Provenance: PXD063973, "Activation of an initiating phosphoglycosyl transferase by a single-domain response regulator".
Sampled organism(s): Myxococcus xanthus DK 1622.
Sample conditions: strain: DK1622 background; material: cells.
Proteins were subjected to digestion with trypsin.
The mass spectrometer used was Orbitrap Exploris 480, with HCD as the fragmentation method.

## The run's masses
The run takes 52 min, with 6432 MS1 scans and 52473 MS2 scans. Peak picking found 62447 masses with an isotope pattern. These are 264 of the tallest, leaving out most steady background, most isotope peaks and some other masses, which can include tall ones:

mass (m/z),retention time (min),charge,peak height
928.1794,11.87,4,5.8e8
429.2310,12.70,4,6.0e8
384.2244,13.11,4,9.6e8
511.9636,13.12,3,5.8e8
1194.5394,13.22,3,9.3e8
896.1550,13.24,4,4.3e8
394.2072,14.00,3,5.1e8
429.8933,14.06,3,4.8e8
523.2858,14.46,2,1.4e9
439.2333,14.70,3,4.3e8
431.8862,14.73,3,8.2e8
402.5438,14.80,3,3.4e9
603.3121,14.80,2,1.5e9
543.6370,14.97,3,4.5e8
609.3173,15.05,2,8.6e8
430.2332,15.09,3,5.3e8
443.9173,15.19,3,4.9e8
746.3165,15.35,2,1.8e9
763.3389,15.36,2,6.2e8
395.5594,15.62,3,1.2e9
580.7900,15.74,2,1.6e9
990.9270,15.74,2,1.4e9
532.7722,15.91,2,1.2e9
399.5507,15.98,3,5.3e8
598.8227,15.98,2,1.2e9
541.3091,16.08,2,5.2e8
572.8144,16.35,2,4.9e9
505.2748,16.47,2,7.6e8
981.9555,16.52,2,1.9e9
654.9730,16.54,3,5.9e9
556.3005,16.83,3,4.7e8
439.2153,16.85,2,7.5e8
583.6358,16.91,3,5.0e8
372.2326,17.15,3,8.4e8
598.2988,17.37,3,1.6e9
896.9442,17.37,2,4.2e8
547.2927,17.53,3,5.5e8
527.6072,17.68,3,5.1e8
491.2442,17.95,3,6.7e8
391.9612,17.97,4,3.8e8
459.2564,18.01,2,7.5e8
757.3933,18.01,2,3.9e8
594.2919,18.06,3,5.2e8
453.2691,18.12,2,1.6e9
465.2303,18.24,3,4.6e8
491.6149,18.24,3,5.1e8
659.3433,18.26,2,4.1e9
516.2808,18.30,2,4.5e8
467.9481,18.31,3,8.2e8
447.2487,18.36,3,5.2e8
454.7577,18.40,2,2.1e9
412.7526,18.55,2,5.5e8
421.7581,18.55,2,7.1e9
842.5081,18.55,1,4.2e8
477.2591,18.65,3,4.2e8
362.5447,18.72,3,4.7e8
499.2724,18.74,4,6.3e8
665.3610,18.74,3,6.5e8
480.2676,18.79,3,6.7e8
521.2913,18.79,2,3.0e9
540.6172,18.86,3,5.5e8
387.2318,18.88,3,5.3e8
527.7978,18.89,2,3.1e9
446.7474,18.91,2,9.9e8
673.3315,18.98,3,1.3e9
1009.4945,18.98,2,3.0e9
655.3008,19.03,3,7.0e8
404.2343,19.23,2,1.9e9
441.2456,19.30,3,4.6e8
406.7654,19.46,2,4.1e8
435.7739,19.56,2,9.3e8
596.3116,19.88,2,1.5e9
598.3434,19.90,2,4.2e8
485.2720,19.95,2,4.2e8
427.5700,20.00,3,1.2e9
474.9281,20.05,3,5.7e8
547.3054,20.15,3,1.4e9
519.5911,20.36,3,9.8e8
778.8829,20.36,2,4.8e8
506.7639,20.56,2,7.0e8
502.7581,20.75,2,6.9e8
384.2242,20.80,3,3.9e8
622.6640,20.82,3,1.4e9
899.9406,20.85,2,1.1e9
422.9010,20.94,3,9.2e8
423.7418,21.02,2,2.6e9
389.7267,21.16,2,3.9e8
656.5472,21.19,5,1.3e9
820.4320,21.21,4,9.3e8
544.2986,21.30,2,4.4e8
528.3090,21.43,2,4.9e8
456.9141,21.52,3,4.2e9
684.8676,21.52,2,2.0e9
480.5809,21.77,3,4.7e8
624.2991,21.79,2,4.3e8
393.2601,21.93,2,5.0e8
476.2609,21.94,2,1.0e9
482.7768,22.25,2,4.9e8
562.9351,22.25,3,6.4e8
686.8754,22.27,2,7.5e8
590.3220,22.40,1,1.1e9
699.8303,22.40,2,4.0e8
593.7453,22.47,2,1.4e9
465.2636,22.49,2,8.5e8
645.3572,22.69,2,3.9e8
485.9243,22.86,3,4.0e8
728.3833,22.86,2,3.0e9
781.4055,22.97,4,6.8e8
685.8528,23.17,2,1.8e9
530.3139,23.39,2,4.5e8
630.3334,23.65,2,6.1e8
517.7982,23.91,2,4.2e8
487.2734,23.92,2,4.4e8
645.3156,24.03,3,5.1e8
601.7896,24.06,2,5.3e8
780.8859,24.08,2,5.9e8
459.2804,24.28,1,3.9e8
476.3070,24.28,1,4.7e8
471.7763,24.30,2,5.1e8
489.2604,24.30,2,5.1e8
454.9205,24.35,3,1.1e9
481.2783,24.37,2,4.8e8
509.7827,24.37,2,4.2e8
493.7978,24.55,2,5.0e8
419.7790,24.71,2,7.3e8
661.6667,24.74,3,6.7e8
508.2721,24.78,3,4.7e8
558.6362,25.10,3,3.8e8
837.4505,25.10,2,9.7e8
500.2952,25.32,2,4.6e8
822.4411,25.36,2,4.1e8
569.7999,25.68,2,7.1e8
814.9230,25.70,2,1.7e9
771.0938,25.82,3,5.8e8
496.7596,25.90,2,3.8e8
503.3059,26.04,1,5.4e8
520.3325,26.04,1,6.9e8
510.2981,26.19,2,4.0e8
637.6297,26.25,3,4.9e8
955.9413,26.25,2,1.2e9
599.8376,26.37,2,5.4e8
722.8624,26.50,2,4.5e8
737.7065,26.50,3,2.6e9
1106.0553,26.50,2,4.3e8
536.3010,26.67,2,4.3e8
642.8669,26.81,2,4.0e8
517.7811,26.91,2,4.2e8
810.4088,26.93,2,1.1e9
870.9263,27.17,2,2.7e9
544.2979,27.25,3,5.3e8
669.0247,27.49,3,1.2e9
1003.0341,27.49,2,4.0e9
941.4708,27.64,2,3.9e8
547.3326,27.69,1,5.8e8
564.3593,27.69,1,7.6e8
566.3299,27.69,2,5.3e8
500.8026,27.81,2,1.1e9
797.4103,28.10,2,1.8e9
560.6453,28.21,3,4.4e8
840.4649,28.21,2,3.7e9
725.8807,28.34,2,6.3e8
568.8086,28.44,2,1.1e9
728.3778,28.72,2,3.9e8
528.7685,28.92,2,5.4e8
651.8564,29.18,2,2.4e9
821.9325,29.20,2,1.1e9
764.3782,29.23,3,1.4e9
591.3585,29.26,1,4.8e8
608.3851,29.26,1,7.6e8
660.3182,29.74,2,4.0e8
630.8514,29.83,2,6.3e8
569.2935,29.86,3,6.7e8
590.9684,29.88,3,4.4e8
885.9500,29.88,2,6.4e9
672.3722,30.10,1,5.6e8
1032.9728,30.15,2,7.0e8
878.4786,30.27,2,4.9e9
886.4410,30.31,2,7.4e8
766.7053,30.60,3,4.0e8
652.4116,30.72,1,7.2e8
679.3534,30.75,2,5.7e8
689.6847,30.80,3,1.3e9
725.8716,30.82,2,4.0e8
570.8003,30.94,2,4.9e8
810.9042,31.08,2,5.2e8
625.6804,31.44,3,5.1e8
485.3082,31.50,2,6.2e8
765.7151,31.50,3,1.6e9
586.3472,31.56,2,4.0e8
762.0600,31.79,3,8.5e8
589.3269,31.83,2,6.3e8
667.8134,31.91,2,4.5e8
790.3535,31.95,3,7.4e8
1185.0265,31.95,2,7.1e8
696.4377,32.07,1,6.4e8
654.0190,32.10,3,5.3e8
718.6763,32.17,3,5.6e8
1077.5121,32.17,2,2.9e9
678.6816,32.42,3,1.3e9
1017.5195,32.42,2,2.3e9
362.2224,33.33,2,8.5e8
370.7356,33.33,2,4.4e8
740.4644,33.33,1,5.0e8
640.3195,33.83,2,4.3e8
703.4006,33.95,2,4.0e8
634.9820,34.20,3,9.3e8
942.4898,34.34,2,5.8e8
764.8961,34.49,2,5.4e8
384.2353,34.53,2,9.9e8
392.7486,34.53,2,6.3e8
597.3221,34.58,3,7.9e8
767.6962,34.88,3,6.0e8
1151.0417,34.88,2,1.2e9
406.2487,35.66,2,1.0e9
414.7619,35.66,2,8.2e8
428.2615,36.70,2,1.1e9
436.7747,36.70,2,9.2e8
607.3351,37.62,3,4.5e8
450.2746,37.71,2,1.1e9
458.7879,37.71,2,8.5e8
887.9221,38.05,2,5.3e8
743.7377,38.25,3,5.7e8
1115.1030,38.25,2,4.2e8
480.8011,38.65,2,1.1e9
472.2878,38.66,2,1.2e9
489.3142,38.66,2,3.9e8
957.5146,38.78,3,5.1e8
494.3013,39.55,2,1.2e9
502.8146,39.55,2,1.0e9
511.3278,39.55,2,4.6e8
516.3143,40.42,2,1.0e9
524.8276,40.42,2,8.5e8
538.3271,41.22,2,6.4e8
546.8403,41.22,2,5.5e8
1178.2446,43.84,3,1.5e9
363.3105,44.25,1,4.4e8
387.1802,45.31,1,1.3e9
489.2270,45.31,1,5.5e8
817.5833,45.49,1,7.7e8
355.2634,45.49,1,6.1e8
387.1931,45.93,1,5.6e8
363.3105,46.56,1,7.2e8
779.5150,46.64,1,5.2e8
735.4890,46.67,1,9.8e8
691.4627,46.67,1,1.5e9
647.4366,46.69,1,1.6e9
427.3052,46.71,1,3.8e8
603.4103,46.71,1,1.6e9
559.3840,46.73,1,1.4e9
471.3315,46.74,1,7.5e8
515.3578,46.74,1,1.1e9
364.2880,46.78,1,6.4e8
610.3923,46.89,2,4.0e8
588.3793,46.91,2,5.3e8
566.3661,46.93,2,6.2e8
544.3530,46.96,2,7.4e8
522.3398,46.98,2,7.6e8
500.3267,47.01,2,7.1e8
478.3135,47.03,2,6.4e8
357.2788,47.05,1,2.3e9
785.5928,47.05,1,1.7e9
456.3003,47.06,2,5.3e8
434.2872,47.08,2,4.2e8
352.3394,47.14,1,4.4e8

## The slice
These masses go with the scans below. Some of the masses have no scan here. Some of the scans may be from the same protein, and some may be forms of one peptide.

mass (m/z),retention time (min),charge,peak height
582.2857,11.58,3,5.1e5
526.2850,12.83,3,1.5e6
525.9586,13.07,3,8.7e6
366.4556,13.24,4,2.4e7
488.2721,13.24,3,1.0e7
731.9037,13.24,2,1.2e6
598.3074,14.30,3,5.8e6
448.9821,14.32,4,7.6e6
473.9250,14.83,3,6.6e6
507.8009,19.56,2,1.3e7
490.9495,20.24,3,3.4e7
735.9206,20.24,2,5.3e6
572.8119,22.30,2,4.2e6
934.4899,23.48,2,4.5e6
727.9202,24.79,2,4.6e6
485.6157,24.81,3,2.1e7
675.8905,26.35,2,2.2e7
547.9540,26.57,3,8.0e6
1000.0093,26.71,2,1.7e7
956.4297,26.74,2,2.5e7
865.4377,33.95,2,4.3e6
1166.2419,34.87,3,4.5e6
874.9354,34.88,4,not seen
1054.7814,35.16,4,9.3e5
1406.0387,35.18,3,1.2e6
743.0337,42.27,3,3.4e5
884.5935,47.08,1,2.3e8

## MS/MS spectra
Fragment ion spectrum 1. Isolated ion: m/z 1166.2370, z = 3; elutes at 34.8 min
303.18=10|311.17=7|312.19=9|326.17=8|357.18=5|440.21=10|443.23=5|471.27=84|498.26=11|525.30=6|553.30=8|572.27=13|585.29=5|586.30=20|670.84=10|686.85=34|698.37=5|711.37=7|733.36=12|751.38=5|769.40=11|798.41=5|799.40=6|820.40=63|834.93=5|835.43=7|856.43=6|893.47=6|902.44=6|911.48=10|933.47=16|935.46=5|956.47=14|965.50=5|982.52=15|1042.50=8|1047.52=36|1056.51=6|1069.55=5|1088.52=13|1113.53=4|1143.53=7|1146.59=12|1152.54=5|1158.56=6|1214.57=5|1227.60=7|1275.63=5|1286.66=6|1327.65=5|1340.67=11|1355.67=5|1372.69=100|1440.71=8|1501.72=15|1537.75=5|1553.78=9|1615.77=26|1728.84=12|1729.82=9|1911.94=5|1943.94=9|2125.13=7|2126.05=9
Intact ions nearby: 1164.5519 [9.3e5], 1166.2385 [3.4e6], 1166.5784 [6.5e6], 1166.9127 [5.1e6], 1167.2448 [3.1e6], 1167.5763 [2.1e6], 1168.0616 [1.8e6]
Sequences that fit:
1. NVPLTGESLASADANISQLNEPEVNISFDPAGAR (90%)
Fragment matches: y13 (1372.69) | y5 (471.27) | y8 (820.40) | y10 (1047.52) | y13++ (686.85) | y15 (1615.77) | y6 (586.30) | y9 (933.47) | y14 (1501.72) | b10 (982.52) | y7 (733.36) | y11 (1146.59) | y16 (1728.84) | PLTGE internal (498.26) | y3 (303.18) | PEVN internal (440.21) | b9 (911.48) | b16 (1553.78) | PLT internal (312.19) | y18 (1943.94) | PEV internal (326.17) | PEVNI internal (553.30) | b15 (1440.71) | b7 (711.37) | b3 (311.17) | b9-H2O (893.47) | b5 (525.30) | NISQ internal (443.23) | b11 (1069.55) | b8 (798.41) | PLTGES internal (585.29) | LNE internal (357.18) | y12 (1275.63) | y13-NH3 (1355.67) | b10-NH3 (965.50)

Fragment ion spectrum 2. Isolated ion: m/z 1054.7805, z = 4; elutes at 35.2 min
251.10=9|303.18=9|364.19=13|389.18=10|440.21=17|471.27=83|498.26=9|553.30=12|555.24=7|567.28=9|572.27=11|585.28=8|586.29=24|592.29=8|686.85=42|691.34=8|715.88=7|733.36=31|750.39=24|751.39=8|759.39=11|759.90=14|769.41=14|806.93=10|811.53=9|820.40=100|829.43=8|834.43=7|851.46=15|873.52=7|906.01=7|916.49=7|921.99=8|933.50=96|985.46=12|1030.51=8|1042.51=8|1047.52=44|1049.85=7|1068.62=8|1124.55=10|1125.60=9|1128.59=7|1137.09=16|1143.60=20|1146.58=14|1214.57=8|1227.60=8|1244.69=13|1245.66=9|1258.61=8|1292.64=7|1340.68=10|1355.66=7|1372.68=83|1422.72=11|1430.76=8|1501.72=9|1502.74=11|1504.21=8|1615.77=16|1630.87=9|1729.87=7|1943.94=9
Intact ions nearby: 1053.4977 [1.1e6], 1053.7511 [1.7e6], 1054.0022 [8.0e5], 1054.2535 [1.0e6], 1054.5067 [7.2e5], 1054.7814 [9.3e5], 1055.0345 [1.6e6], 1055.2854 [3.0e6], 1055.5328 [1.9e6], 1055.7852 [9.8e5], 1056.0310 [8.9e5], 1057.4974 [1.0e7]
Against scan 1, this peptide measures about 719.40 Da heavier. Shared peaks include that scan's y8, y10, y11, y13, y13++, y14, y15 and y18. Shifted by that mass: that scan's b5 to 1244.69 (b11 here), b7 to 1430.76 (b13 here), b9 to 1630.87 (b15 here).
Sequences that fit:
1. SYLLDKNVPLTGESLASADANISQLNEPEVNISFDPAGAR (99%)
Fragment matches: y8 (820.40) | b8 (933.50) | y5 (471.27) | y13 (1372.68) | y10 (1047.52) | y13++ (686.85) | y7 (733.36) | y6 (586.29) | b14-H2O++ (750.39) | PEVN internal (440.21) | b22++ (1137.09) | y15 (1615.77) | b16++ (851.46) | y11 (1146.58) | b14++ isotope (759.90) | b3 (364.19) | b11 (1244.69) | PEVNI internal (553.30) | y14 isotope (1502.74) | b27++ (1422.72) | b14++ (759.39) | b15-H2O++ (806.93) | y14 (1501.72) | b2 (251.10) | y18 (1943.94) | y3 (303.18) | b15 (1630.87) | PLTGE internal (498.26) | b13 (1430.76) | b18-NH3++ (921.99) | y12-NH3 (1258.61) | y11-H2O (1128.59) | b7 (834.43) | b8-NH3 (916.49) | b13++ (715.88) | y13-NH3 (1355.66)

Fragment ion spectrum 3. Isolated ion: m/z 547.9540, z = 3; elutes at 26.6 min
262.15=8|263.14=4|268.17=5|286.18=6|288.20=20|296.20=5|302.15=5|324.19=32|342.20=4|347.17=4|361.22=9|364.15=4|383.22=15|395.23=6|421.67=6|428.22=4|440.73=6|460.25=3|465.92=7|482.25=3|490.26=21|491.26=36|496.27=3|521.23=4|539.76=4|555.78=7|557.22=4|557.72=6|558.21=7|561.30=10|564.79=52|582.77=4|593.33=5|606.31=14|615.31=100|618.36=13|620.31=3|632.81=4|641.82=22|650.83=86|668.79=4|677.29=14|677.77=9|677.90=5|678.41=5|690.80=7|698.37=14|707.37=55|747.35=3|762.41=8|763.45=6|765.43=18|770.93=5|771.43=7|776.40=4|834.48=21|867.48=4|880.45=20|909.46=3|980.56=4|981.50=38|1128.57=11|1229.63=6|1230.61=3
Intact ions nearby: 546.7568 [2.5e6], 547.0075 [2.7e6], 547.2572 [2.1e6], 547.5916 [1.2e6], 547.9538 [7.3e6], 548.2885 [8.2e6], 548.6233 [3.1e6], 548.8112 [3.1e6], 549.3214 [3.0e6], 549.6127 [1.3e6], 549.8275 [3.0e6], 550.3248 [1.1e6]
Sequences that fit:
1. EVLATFTDFKEVSR (99%)
Fragment matches: y10++ (615.31) | y11++ (650.83) | y12++ (707.37) | y9++ (564.79) | y8 (981.50) | y8++ (491.26) | b3-H2O (324.19) | y11-H2O++ (641.82) | y4 (490.26) | y7 (880.45) | y6 (765.43) | y6++ (383.22) | y10-H2O++ (606.31) | y12-H2O++ (698.37) | y5 (618.36) | y9 (1128.57) | y3 (361.22) | b7 (762.41) | y2 (262.15) | y9-H2O++ (555.78) | y7++ (440.73) | y10 (1229.63) | b4-H2O (395.23) | b3 (342.20) | b11-NH3++ (632.81) | FTD internal (364.15) | y8-H2O++ (482.25) | b5-H2O (496.27)

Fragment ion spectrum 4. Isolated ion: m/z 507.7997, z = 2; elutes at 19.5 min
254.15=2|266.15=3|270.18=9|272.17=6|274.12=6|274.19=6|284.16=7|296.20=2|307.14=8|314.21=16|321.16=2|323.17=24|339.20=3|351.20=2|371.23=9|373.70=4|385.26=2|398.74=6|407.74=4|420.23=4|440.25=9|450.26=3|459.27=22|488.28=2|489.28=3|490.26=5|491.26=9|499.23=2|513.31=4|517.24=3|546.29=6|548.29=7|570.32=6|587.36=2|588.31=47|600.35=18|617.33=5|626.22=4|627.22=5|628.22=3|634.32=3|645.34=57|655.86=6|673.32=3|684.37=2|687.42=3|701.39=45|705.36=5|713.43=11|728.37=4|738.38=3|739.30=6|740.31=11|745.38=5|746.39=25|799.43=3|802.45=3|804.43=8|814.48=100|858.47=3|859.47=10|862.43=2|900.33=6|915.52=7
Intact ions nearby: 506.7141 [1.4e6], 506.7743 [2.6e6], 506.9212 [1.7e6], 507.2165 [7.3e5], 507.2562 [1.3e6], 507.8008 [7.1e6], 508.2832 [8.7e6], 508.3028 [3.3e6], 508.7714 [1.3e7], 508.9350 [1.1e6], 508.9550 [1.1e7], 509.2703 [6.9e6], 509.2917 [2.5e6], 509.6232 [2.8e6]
Sequences that fit:
1. TVLLEGQVR (98%)
Fragment matches: y7 (814.48) | y5 (588.31) | y6 (701.39) | y4 (459.27) | b3 (314.21) | y2 (274.19) | y7-H2O++ (398.74) | y7++ (407.74) | y6++ (351.20) | b3-H2O (296.20) | y6-NH3 (684.37)

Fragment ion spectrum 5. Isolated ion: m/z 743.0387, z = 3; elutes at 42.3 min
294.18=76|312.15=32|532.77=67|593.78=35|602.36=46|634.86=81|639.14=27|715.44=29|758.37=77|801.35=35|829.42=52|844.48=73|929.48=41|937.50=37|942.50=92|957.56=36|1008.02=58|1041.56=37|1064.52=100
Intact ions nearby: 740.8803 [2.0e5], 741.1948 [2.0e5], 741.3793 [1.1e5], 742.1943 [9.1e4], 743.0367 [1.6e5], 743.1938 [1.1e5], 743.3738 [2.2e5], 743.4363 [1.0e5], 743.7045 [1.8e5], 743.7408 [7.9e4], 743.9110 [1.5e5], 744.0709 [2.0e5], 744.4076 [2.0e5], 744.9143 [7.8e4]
Sequences that fit:
1. DPGTMDAIQKEVLATFTDFK (90%)
Fragment matches: y8 (942.50) | y6 (758.37) | y2 (294.18) | y18++ (1008.02) | y7 (829.42) | y9 (1041.56) | b8 (801.35) | b11++ (593.78)

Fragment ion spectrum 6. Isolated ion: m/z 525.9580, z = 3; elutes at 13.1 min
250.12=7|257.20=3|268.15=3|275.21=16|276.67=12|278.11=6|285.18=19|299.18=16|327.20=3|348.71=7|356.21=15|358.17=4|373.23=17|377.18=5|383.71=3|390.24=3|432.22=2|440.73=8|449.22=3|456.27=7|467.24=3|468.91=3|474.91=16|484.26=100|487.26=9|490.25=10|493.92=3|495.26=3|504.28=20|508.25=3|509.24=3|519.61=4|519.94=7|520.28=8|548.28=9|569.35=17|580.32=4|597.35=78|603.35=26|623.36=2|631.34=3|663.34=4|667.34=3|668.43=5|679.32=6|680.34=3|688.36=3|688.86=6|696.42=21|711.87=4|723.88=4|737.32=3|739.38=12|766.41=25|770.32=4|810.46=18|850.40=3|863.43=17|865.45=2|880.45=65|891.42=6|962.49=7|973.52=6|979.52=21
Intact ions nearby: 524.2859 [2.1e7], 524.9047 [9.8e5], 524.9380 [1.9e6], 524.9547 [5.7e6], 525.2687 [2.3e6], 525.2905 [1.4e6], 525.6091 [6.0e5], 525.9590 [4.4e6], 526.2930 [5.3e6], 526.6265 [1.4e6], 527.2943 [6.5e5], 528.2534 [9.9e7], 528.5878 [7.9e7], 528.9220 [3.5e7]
Sequences that fit:
1. RAQQIVNYVNDKK (99%)
Fragment matches: b4 (484.26) | b5 (597.35) | y7 (880.45) | y5 (603.35) | y6 (766.41) | y8 (979.52) | b6 (696.42) | y4 (504.28) | b7 (810.46) | y7-NH3 (863.43) | a5 (569.35) | b5++ (299.18) | y2 (275.21) | b3 (356.21) | b8++ (487.26) | parent-NH3+++ (520.28) | y7++ (440.73) | a4 (456.27) | y8-NH3 (962.49) | NY-CO internal (250.12) | b6++ (348.71) | b8 (973.52) | NY internal (278.11) | VNY internal (377.18) | NDK internal (358.17) | b5-NH3 (580.32) | y3 (390.24) | IVN internal (327.20) | y6++ (383.71) | y2-H2O (257.20) | b4-NH3 (467.24) | y7-NH3++ (432.22)

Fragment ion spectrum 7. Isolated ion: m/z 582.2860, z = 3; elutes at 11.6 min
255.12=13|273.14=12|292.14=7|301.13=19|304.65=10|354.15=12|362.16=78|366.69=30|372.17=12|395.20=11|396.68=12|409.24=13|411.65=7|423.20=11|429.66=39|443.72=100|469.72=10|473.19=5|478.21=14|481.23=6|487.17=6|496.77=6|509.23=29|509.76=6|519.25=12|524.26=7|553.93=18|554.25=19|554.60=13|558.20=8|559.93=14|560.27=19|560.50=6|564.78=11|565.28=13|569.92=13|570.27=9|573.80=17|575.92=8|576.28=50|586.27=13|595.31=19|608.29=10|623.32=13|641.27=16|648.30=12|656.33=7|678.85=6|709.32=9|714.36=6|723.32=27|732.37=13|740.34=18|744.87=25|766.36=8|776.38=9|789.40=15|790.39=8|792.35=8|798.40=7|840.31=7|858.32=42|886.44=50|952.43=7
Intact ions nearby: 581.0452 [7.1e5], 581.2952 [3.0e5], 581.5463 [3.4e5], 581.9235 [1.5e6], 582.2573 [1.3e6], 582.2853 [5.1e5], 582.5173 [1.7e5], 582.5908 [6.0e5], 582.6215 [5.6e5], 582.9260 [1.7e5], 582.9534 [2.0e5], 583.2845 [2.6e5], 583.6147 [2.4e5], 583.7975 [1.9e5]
Sequences that fit:
1. QQNEVQLEKESEQR (99%)
Fragment matches: parent-H2O+++ (576.28) | y12++ (744.87) | y9++ (573.80) | y9-NH3++ (565.28) | y10++ (623.32) | y5 (648.30) | y4 (519.25) | y9-H2O++ (564.78) | y6 (776.38) | b6-H2O (709.32) | b8-NH3 (952.43) | y11-H2O++ (678.85) | y8++ (509.76)

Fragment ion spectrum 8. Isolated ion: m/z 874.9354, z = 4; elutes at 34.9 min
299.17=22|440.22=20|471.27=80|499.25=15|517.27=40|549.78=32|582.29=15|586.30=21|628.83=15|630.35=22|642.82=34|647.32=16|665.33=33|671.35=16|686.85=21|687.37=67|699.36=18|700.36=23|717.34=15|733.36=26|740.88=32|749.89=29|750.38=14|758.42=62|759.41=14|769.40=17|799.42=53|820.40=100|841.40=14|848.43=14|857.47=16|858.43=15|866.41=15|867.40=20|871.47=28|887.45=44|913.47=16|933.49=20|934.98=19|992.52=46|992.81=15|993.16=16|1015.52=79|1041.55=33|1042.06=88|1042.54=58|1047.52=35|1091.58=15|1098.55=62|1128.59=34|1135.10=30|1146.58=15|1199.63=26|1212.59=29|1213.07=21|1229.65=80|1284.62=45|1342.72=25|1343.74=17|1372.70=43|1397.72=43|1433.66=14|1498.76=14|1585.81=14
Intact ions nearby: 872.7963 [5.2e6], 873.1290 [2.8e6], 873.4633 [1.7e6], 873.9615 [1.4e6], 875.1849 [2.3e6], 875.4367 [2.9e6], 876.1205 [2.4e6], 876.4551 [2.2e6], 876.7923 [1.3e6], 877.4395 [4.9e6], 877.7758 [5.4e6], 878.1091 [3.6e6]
Same neutral mass as scan 1, in a different charge state and at about the same time. Shared peaks include that scan's y6, y7, y8, y9, y10, y11, y13 and y13++.
Sequences that fit:
1. NVPLTGESLASADANISQLNEPEVNISFDPAGAR (60%)
Fragment matches: y8 (820.40) | y5 (471.27) | y25-H2O++ (1284.62) | y13 (1372.70) | y10 (1047.52) | y11-H2O (1128.59) | y7 (733.36) | ANI internal (299.17) | y13++ (686.85) | y6 (586.30) | PEVN internal (440.22) | y9 (933.49) | y11 (1146.58)

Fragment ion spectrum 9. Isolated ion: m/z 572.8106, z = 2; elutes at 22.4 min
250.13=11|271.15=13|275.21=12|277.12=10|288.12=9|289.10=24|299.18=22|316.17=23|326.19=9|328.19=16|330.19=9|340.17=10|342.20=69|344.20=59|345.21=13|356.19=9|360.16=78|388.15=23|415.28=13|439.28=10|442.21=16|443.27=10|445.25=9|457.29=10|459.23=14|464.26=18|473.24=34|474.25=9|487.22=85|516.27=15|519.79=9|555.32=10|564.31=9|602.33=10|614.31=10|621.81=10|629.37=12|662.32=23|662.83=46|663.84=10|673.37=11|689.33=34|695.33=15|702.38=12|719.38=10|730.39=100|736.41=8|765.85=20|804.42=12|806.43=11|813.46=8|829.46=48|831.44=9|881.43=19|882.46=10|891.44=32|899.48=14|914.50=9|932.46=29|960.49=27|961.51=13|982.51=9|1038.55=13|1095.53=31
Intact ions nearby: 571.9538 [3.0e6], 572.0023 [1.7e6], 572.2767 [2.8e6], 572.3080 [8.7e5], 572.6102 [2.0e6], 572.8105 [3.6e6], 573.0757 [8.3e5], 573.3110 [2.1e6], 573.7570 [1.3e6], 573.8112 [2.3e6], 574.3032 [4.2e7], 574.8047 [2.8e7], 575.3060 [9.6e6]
Sequences that fit:
1. ALMVGAEQLGR (99%)
Fragment matches: y7 (730.39) | y8 (829.46) | y9 (960.49) | b3 (316.17) | y6 (673.37) | y5 (602.33) | parent-NH3++ (564.31)

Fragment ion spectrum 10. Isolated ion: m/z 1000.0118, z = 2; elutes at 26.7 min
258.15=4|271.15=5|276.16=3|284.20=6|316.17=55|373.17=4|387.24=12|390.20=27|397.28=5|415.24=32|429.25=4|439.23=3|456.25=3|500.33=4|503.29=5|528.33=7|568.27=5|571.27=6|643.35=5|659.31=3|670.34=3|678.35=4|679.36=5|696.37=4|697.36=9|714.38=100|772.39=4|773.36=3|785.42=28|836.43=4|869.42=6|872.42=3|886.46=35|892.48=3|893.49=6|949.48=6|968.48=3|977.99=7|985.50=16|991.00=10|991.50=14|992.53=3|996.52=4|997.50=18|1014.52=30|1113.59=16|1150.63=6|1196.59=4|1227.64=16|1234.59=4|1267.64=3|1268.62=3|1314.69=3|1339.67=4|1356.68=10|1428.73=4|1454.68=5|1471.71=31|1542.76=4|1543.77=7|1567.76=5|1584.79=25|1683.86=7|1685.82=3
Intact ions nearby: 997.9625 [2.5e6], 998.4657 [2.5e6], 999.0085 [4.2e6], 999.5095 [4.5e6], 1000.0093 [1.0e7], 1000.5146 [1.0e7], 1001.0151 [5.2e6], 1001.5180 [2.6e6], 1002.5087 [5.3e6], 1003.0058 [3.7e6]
Sequences that fit:
1. MAIVLDENVQTAPNINEK (99%)
Fragment matches: y6 (714.38) | b3 (316.17) | y8 (886.46) | b4 (415.24) | y13 (1471.71) | y9 (1014.52) | y7 (785.42) | y3 (390.20) | y14 (1584.79) | y9-NH3 (997.50) | y11 (1227.64) | y10 (1113.59) | b9 (985.50) | parent-NH3++ (991.50) | a4 (387.24) | parent-H2O++ (991.00) | y12 (1356.68) | y6-NH3 (697.36) | b5 (528.33) | y15 (1683.86) | AIV internal (284.20) | y14-NH3 (1567.76) | PNINE internal (568.27) | y4 (503.29) | y13-NH3 (1454.68) | b6 (643.35) | AIVL internal (397.28) | a5 (500.33) | y2-H2O (258.15) | b7 (772.39) | y9-H2O (996.52) | y3-NH3 (373.17) | y6-H2O (696.37) | b11-H2O (1196.59) | b9-NH3 (968.48) | b12-H2O (1267.64) | b12-NH3 (1268.62) | PNIN internal (439.23)

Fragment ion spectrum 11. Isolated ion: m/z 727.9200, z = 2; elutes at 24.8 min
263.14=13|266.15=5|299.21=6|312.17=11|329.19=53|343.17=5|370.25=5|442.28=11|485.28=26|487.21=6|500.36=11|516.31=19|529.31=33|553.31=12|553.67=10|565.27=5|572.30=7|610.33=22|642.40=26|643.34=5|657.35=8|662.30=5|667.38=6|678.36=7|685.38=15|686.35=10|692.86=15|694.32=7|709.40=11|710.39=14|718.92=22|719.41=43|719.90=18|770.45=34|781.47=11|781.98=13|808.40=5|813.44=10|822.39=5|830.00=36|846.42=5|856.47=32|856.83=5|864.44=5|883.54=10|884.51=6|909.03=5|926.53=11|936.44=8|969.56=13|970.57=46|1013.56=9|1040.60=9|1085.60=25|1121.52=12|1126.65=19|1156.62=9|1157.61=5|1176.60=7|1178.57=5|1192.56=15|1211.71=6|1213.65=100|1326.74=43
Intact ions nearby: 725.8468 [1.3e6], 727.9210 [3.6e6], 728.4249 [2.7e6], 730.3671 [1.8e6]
Sequences that fit:
1. KLGADSIQISLPGR (99%)
Fragment matches: y12 (1213.65) | y3 (329.19) | y9 (970.57) | y13 (1326.74) | parent-NH3++ (719.41) | y7 (770.45) | y5 (529.31) | y6 (642.40) | b5 (485.28) | y10 (1085.60) | parent-H2O++ (718.92) | b11 (1126.65) | b7 (685.38) | y3-NH3 (312.17) | b9 (926.53) | y4 (442.28) | b8 (813.44) | y8 (883.54) | y11 (1156.62) | b10 (1013.56) | b6 (572.30) | b3 (299.21) | b7-H2O (667.38) | b4 (370.25)

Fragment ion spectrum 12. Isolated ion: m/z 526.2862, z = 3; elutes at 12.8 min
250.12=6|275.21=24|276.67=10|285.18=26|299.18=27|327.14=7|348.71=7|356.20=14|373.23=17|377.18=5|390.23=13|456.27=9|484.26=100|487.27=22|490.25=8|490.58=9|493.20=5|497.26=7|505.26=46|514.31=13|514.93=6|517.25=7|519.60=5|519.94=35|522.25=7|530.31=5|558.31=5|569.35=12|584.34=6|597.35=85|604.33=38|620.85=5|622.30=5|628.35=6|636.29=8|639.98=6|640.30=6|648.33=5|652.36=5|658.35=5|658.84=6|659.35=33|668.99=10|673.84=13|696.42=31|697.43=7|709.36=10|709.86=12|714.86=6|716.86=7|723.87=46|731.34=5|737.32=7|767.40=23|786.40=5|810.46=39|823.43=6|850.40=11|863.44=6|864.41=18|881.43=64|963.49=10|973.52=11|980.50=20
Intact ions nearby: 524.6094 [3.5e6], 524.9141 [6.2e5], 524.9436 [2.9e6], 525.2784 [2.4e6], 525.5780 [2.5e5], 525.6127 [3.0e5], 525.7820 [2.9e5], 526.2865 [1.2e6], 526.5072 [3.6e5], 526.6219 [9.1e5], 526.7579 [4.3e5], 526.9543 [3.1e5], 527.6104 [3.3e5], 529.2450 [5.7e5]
Relative to scan 6, the neutral mass is about 0.98 Da heavier. Recurring here: scan 6's b5++, b6, b6++, b7, b8, b8++, y2 and y3. Shifted by that mass: that scan's y4 to 505.26, y5 to 604.33, y6 to 767.40, y7 to 881.43, y8 to 980.50.
Sequences that fit:
1. RAQQIVNYVN[Deamidated]DKK (99%)
Fragment matches: b4 (484.26) | b5 (597.35) | y7 (881.43) | y4 (505.26) | b7 (810.46) | y5 (604.33) | b6 (696.42) | b5++ (299.18) | y2 (275.21) | y6 (767.40) | b8++ (487.27) | y8 (980.50) | y7-NH3 (864.41) | b3 (356.20) | y3 (390.23) | a5 (569.35) | b8 (973.52) | a4 (456.27) | b6++ (348.71) | VNY internal (377.18)

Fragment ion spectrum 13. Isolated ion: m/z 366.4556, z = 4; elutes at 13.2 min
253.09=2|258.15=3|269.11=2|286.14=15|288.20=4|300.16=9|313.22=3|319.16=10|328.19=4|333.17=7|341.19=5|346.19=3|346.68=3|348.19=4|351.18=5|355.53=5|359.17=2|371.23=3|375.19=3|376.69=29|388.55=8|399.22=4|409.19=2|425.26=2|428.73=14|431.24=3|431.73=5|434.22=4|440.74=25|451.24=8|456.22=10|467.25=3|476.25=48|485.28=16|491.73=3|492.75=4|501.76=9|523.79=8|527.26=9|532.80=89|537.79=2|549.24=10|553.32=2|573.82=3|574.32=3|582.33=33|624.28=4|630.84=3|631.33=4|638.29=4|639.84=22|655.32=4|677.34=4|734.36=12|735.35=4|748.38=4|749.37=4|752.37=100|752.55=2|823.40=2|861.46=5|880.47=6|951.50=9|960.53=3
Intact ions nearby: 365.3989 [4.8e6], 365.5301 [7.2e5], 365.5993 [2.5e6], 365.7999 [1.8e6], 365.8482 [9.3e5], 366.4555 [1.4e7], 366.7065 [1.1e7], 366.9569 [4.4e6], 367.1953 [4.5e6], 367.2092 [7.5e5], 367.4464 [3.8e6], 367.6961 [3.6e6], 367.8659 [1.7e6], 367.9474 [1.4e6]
Sequences that fit:
1. LADVLAKPQAHDGK (99%)
Fragment matches: y7 (752.37) | y10++ (532.80) | y9++ (476.25) | y11++ (582.33) | y7++ (376.69) | y8++ (440.74) | y12++ (639.84) | ADV internal (286.14) | y7-H2O (734.36) | y4 (456.22) | y3 (319.16) | PQAHD internal (549.24) | y5 (527.26) | y9 (951.50) | b3 (300.16) | y10-H2O++ (523.79) | y11+++ (388.55) | y8 (880.47) | y10+++ (355.53) | y8-H2O++ (431.73) | b4 (399.22) | y6-NH3 (638.29) | y6 (655.32) | DVL internal (328.19) | PQAH internal (434.22) | y12-NH3++ (631.33) | y11-NH3++ isotope (574.32) | y12-H2O++ (630.84) | LAK internal (313.22) | y9-H2O++ (467.25) | y11-NH3++ (573.82) | HD internal (253.09)

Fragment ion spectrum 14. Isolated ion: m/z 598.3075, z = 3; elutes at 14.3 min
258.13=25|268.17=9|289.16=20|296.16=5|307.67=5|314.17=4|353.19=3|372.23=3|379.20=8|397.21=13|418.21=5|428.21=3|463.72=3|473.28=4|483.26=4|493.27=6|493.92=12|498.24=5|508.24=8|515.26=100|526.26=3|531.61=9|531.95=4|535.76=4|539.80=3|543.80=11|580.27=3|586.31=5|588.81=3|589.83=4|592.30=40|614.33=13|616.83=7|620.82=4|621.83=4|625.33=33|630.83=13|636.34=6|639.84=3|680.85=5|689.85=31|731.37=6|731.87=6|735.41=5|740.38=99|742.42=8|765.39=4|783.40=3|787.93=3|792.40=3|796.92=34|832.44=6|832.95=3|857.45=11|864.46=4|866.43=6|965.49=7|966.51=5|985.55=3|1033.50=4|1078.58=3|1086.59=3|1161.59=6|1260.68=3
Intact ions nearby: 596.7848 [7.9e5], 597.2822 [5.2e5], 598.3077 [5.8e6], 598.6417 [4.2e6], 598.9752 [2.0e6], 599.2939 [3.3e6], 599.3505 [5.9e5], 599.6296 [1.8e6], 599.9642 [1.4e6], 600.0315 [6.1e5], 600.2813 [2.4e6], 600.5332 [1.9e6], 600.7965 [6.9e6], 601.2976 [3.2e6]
Sequences that fit:
1. EAITEYTKDKVPENR (99%)
Fragment matches: y4 (515.26) | y12++ (740.38) | parent-H2O+++ (592.30) | y13++ (796.92) | y10++ (625.33) | y11++ (689.85) | y4++ (258.13) | y2 (289.16) | y5 (614.33) | b11-H2O++ (630.83) | b4-H2O (397.21) | y12+++ (493.92) | y9++ (543.80) | y7 (857.45) | y13+++ (531.61) | YTKD internal (508.24) | y6 (742.42) | y14++ (832.44) | y12-NH3++ (731.87) | b10-H2O (1161.59) | y8++ (493.27) | y12-H2O++ (731.37) | y11-H2O++ (680.85) | y3 (418.21) | y5++ (307.67) | y4-NH3 (498.24) | b3-H2O (296.16) | b9-H2O (1033.50) | b3 (314.17) | TKDK internal (473.28) | KDK internal (372.23) | y8 (985.55) | b11++ (639.84) | b9++ (526.26) | y9 (1086.59)

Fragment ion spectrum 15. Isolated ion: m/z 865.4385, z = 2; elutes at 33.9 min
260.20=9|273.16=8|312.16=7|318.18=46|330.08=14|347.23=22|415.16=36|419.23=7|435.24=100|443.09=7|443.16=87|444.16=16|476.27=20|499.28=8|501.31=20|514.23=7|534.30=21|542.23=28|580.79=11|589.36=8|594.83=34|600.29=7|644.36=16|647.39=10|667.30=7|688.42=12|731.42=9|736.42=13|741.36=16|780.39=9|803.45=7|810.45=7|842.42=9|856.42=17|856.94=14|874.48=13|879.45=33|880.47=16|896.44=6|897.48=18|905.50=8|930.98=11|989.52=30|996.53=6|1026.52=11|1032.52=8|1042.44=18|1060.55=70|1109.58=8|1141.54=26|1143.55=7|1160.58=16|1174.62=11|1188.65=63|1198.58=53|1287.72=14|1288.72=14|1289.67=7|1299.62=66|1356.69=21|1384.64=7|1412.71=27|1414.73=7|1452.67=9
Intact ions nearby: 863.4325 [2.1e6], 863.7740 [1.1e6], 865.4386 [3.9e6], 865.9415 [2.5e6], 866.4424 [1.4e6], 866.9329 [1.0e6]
Sequences that fit:
1. GFILTGDESYLVPYR (90%)
Fragment matches: y3 (435.24) | y11 (1299.62) | y10 (1198.58) | b3 (318.18) | y12 (1412.71) | y4 (534.30) | y7 (897.48) | parent-NH3++ (856.94) | y8 (1026.52) | y5 (647.39) | y6 (810.45)
Probably co-isolated: DLATHELVPEEWGGDTIMVPVSAK (3+), giving y5 (501.31) | b6 (667.30) | y7 (731.42) | b7 (780.39) | b8 (879.45) | y12 (1174.62)

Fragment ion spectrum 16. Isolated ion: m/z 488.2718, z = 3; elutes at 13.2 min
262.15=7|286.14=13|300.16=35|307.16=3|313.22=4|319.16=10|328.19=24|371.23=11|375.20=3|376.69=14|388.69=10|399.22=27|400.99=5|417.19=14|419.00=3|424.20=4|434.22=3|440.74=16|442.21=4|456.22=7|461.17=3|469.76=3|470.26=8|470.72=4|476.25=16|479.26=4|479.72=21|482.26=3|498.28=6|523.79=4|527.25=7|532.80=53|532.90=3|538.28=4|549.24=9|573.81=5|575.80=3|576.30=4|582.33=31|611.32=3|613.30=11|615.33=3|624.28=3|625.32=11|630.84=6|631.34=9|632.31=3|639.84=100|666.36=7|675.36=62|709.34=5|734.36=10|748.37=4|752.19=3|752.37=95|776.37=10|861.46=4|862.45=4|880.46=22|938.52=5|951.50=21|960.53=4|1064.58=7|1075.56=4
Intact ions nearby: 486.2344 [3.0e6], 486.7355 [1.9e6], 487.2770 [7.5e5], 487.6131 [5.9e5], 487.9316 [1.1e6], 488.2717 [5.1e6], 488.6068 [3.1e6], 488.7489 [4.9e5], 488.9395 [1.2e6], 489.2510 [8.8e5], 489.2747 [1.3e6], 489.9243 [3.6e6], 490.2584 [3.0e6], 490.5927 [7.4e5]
Same neutral mass as scan 13, in a different charge state and at about the same time. Recurring here: that scan's y7++, y8, y8++, y9, y9++, y10++, y11++ and y12++.
Sequences that fit:
1. LADVLAKPQAHDGK (99%)
Fragment matches: y12++ (639.84) | y7 (752.37) | y13++ (675.36) | y10++ (532.80) | b3 (300.16) | y11++ (582.33) | b4 (399.22) | DVL internal (328.19) | y8 (880.46) | y9 (951.50) | y9++ (476.25) | y8++ (440.74) | y7++ (376.69) | ADV internal (286.14) | a4 (371.23) | y3 (319.16) | y7-H2O (734.36) | y12-H2O++ isotope (631.34) | PQAHD internal (549.24) | y10 (1064.58) | y4 (456.22) | y13-H2O++ (666.36) | y5 (527.25) | y12-H2O++ (630.84) | y11-NH3++ (573.81) | y10-H2O++ (523.79) | y8-H2O (862.45) | LAK internal (313.22)

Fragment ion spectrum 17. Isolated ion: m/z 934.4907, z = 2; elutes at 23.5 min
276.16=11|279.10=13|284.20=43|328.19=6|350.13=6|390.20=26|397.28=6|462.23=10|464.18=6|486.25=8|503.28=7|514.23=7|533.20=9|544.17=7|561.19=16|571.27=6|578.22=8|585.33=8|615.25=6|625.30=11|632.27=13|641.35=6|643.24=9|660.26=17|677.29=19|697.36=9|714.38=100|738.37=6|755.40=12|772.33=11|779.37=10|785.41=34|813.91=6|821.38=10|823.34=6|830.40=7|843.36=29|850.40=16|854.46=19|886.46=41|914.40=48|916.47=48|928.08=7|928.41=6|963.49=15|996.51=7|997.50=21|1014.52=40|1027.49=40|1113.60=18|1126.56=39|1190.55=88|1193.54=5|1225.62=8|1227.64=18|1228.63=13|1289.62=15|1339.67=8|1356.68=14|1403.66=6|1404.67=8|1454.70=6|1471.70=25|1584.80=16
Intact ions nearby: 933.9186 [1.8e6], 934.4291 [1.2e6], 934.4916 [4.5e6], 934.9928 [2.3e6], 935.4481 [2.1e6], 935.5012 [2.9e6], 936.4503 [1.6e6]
Compared with scan 10, this peptide measures about 131.04 Da lighter. Shared peaks include scan 10's y7, y8, y9, y10, y11, y12, y13 and y14. Shifted by that mass: that scan's b4 to 284.20 (b3 here), b5 to 397.28 (b4 here), b7 to 641.35 (b6 here), b9 to 854.46 (b8 here).
Sequences that fit:
1. AIVLDENVQTAPNINEK (99%)
Fragment matches: y6 (714.38) | b3 (284.20) | y8 (886.46) | y9 (1014.52) | y7 (785.41) | y3 (390.20) | y13 (1471.70) | y9-NH3 (997.50) | b8 (854.46) | y11 (1227.64) | y10 (1113.60) | y14 (1584.80) | y12 (1356.68) | b7 (755.40) | y6-NH3 (697.36) | y12-NH3 (1339.67) | y4-NH3 (486.25) | y4 (503.28) | y9-H2O (996.51) | b7-NH3 (738.37) | b4 (397.28) | b6 (641.35) | y13-NH3 (1454.70)

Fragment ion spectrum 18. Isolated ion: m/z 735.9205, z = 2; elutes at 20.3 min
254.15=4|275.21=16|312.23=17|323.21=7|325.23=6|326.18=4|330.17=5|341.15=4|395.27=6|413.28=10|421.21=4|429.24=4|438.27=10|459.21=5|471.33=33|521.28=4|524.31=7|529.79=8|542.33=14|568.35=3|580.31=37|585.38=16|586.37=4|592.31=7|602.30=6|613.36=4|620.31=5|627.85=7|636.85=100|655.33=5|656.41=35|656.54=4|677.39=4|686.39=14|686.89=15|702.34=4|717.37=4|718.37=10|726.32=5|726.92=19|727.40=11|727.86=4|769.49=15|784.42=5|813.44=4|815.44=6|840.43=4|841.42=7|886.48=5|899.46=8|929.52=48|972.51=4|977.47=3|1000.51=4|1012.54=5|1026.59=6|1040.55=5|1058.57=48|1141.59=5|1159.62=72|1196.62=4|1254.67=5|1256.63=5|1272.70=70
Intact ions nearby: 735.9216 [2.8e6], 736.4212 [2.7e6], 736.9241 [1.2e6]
Sequences that fit:
1. VVLTEC[Carbamidomethyl]IANPVKK (99%)
Fragment matches: y11++ (636.85) | y10 (1159.62) | y11 (1272.70) | y9 (1058.57) | y8 (929.52) | y10++ (580.31) | y6 (656.41) | y4 (471.33) | parent-H2O++ (726.92) | b3 (312.23) | y2 (275.21) | y5 (585.38) | y12++ isotope (686.89) | y7 (769.49) | y12++ (686.39) | b5 (542.33) | parent-NH3++ (727.40) | b4 (413.28) | y9++ (529.79) | y11-H2O++ (627.85) | b5-H2O (524.31) | b4-H2O (395.27) | b7 (815.44) | PVK internal (325.23) | y9-H2O (1040.55) | b8 (886.48) | y11-H2O (1254.67) | y10-H2O (1141.59) | b11 (1196.62) | a9 (972.51) | b6 (702.34) | b9 (1000.51) | y9-NH3++ (521.28) | y5-NH3 (568.35)

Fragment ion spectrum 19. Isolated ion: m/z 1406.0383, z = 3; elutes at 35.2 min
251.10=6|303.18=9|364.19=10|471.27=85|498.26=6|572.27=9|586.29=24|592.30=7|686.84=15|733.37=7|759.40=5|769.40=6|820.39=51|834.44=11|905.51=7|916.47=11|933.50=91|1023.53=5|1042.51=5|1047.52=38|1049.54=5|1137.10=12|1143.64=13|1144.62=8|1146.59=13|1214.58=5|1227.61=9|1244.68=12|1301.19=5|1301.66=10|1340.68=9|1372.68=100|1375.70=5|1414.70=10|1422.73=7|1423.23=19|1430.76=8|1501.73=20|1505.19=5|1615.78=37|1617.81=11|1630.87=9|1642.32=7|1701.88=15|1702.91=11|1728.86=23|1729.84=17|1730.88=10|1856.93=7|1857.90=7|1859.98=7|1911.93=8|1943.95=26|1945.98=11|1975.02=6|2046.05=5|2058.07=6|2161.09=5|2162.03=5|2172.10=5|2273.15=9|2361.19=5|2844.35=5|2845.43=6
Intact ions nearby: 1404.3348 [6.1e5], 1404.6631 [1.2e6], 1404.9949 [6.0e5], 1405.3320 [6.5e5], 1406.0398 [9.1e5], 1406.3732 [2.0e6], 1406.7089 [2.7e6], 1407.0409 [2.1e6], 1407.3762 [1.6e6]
Same neutral mass as scan 2, at another charge and at about the same time. Recurring here: that scan's y8, y10, y11, y13, y13++, y14, y15 and y18.
Sequences that fit:
1. SYLLDKNVPLTGESLASADANISQLNEPEVNISFDPAGAR (99%)
Fragment matches: y13 (1372.68) | b8 (933.50) | y5 (471.27) | y8 (820.39) | y10 (1047.52) | y15 (1615.78) | y18 (1943.95) | y6 (586.29) | y16 (1728.86) | y14 (1501.73) | b27++ isotope (1423.23) | b16 (1701.88) | y13++ (686.84) | b10 (1143.64) | y11 (1146.59) | b11 (1244.68) | b22++ (1137.10) | b7 (834.44) | b8-NH3 (916.47) | b3 (364.19) | b15 (1630.87) | y3 (303.18) | b22 (2273.15) | b13 (1430.76) | b27++ (1422.73) | b31++ (1642.32) | a8 (905.51) | b18 (1859.98) | y7 (733.37) | y17 (1856.93) | b5 (592.30) | b19 (1975.02) | PLTGE internal (498.26) | b2 (251.10) | b25++ (1301.19) | b14++ (759.40) | b20 (2046.05) | b20++ (1023.53) | y23++ (1214.58)

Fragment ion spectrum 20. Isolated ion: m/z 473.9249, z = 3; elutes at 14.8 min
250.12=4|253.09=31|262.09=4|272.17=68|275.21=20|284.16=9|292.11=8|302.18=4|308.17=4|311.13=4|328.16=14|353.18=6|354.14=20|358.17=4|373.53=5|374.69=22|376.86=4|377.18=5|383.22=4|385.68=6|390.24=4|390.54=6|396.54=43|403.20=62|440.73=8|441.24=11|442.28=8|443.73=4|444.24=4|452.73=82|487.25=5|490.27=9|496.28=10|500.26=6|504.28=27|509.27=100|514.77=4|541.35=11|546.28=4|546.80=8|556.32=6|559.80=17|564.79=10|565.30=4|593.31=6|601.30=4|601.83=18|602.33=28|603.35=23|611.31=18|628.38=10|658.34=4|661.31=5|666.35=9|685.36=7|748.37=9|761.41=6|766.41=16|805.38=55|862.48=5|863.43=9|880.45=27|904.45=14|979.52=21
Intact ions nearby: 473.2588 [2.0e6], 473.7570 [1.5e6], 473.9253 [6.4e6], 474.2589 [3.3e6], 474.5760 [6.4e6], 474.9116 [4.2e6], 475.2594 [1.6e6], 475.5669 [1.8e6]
Relative to scan 6, the neutral mass is about 156.10 Da lighter. Recurring here: scan 6's y2, y3, y4, y5, y6, y7, y7++ and y8. Shifted by that mass: scan 6's b4 to 328.16 (b3 here), b5 to 441.24 (b4 here).
Sequences that fit:
1. AQQIVNYVNDKK (99%)
Fragment matches: y10-NH3++ (602.33) | y7 (880.45) | y4 (504.28) | y5 (603.35) | y8 (979.52) | y2 (275.21) | y10-H2O++ (601.83) | y6 (766.41) | b3 (328.16) | b4 (441.24) | y8++ (490.27) | y11-NH3++ (666.35) | y7-NH3 (863.43) | y7++ (440.73) | y9++ (546.80) | VNY internal (377.18) | y4-NH3 (487.25) | b3-NH3 (311.13) | y3 (390.24) | y5++ (302.18) | NDK internal (358.17)

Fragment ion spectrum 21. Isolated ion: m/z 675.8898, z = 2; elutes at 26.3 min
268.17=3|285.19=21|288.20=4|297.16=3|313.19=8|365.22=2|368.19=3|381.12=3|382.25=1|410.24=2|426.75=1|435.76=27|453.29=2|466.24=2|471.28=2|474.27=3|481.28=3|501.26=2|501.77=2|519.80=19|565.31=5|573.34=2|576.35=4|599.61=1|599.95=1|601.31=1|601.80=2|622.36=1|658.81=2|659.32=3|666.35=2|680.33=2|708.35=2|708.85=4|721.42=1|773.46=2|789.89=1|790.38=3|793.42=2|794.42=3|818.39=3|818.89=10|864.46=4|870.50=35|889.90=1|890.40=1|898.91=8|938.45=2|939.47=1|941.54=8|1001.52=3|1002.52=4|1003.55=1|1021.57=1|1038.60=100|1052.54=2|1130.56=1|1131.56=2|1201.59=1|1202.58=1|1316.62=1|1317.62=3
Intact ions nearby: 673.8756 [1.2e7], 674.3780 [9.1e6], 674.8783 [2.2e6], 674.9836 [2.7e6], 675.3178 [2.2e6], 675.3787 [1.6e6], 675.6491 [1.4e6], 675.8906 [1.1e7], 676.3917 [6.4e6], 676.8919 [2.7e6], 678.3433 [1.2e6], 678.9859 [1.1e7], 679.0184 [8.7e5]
Sequences that fit:
1. AGALPAPVTVGEIR (99%)
Fragment matches: y10 (1038.60) | y8 (870.50) | y8++ (435.76) | a4 (285.19) | y10++ (519.80) | b4 (313.19) | y9 (941.54) | y11++ (576.35) | y2 (288.20) | b6 (481.28) | y4 (474.27) | APV internal (268.17) | b5 (410.24) | y9++ (471.28) | y5 (573.34) | a6 (453.29) | PAPV internal (365.22) | y8-H2O++ (426.75) | a5 (382.25) | y10-NH3 (1021.57)
Probably co-isolated: GGIC[Carbamidomethyl]GYVDAEHALDVGYAR (3+), giving y4 (466.24) | y5 (565.31) | y6 (680.33) | y7 (793.42) | y8 (864.46) | y9 (1001.52) | y10 (1130.56) | y11 (1201.59) | y12 (1316.62)

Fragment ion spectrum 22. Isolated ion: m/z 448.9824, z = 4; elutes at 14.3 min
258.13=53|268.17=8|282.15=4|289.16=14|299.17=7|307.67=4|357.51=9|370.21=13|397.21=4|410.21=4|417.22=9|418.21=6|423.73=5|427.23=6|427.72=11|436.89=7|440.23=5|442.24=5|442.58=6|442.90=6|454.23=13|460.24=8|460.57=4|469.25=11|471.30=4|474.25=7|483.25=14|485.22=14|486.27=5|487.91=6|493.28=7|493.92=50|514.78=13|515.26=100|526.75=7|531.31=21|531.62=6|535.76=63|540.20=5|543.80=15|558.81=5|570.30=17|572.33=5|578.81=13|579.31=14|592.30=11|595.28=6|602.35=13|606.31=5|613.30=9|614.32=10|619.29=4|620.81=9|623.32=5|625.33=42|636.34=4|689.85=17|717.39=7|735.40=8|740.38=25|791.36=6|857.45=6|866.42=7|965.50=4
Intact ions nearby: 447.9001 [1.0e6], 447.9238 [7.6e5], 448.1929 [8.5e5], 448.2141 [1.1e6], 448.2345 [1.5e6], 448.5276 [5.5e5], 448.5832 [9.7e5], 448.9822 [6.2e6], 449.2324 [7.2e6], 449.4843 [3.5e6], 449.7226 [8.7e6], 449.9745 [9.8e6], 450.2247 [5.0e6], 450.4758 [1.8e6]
The same neutral mass as scan 14, in a different charge state and at about the same time. The peaks in common include scan 14's y7, y8++, y9++, y10++, y11++, y12++, y12+++ and y13+++.
Sequences that fit:
1. EAITEYTKDKVPENR (99%)
Fragment matches: y4 (515.26) | y4++ (258.13) | y12+++ (493.92) | y10++ (625.33) | y12++ (740.38) | y11++ (689.85) | y9++ (543.80) | y2 (289.16) | y5 (614.32) | y10+++ (417.22) | y11+++ (460.24) | y8++ (493.28) | y7 (857.45) | y3 (418.21) | y13+++ (531.62) | b4-H2O (397.21) | y5++ (307.67)
Probably co-isolated: QGLQEGITDDHAPMKR (4+), giving b3 (299.17) | b4 (427.23) | y4 (531.31) | y5 (602.35) | b6 (613.30)

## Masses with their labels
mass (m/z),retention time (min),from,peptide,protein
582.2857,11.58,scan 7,QQNEVQLEKESEQR,Methyl-accepting chemotaxis protein (Q1CX08)
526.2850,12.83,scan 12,RAQQIVNYVN[Deamidated]DKK,secD
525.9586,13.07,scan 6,RAQQIVNYVNDKK,secD
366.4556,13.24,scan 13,LADVLAKPQAHDGK,DUF4920 domain-containing protein (Q1DCB1)
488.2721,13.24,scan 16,LADVLAKPQAHDGK,DUF4920 domain-containing protein (Q1DCB1)
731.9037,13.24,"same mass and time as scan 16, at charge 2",LADVLAKPQAHDGK,DUF4920 domain-containing protein (Q1DCB1)
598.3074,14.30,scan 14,EAITEYTKDKVPENR,secD
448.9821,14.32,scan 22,EAITEYTKDKVPENR,secD
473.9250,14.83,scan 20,AQQIVNYVNDKK,secD
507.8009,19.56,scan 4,TVLLEGQVR,DUF4920 domain-containing protein (Q1DCB1)
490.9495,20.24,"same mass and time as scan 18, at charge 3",VVLTEC[Carbamidomethyl]IANPVKK,secD
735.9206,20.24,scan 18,VVLTEC[Carbamidomethyl]IANPVKK,secD
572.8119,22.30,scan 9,ALMVGAEQLGR,Methyl-accepting chemotaxis protein (Q1CX08)
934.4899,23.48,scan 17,AIVLDENVQTAPNINEK,secD
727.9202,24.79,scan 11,KLGADSIQISLPGR,secD
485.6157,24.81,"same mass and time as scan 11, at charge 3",KLGADSIQISLPGR,secD
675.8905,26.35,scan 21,AGALPAPVTVGEIR,secD
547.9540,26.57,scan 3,EVLATFTDFKEVSR,secD
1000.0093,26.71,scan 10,MAIVLDENVQTAPNINEK,secD
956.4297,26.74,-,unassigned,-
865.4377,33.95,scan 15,GFILTGDESYLVPYR,Methyl-accepting chemotaxis protein (Q1CX08)
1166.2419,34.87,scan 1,NVPLTGESLASADANISQLNEPEVNISFDPAGAR,secD
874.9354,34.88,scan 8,NVPLTGESLASADANISQLNEPEVNISFDPAGAR (uncertain),"secD, if the peptide is right"
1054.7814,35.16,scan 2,SYLLDKNVPLTGESLASADANISQLNEPEVNISFDPAGAR,secD
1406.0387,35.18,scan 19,SYLLDKNVPLTGESLASADANISQLNEPEVNISFDPAGAR,secD
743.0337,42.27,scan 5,DPGTMDAIQKEVLATFTDFK,secD
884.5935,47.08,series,"probably an ethoxylated polymer, one of a series with steps of C2H4O",-

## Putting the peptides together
- Scans 1, 2, 3, 5, 6, 10, 11, 12, 14, 17, 18, 19, 20, 21 and 22: 12 peptides of Protein translocase subunit SecD (secD, Q1D3B6). These scans cover residues 88-100, 121-144, 189-202, 263-290, 298-337, 351-368 and 402-415 of its 590 residues. Scan 8 may belong here too.
- Scans 4, 13 and 16: 2 peptides of DUF4920 domain-containing protein (MXAN_1455, Q1DCB1). These scans cover residues 107-129 of its 220 residues.
- Scans 7, 9 and 15: 3 peptides of Methyl-accepting chemotaxis protein (MXAN_6950, Q1CX08). These scans cover residues 65-79, 212-222 and 252-265 of its 547 residues.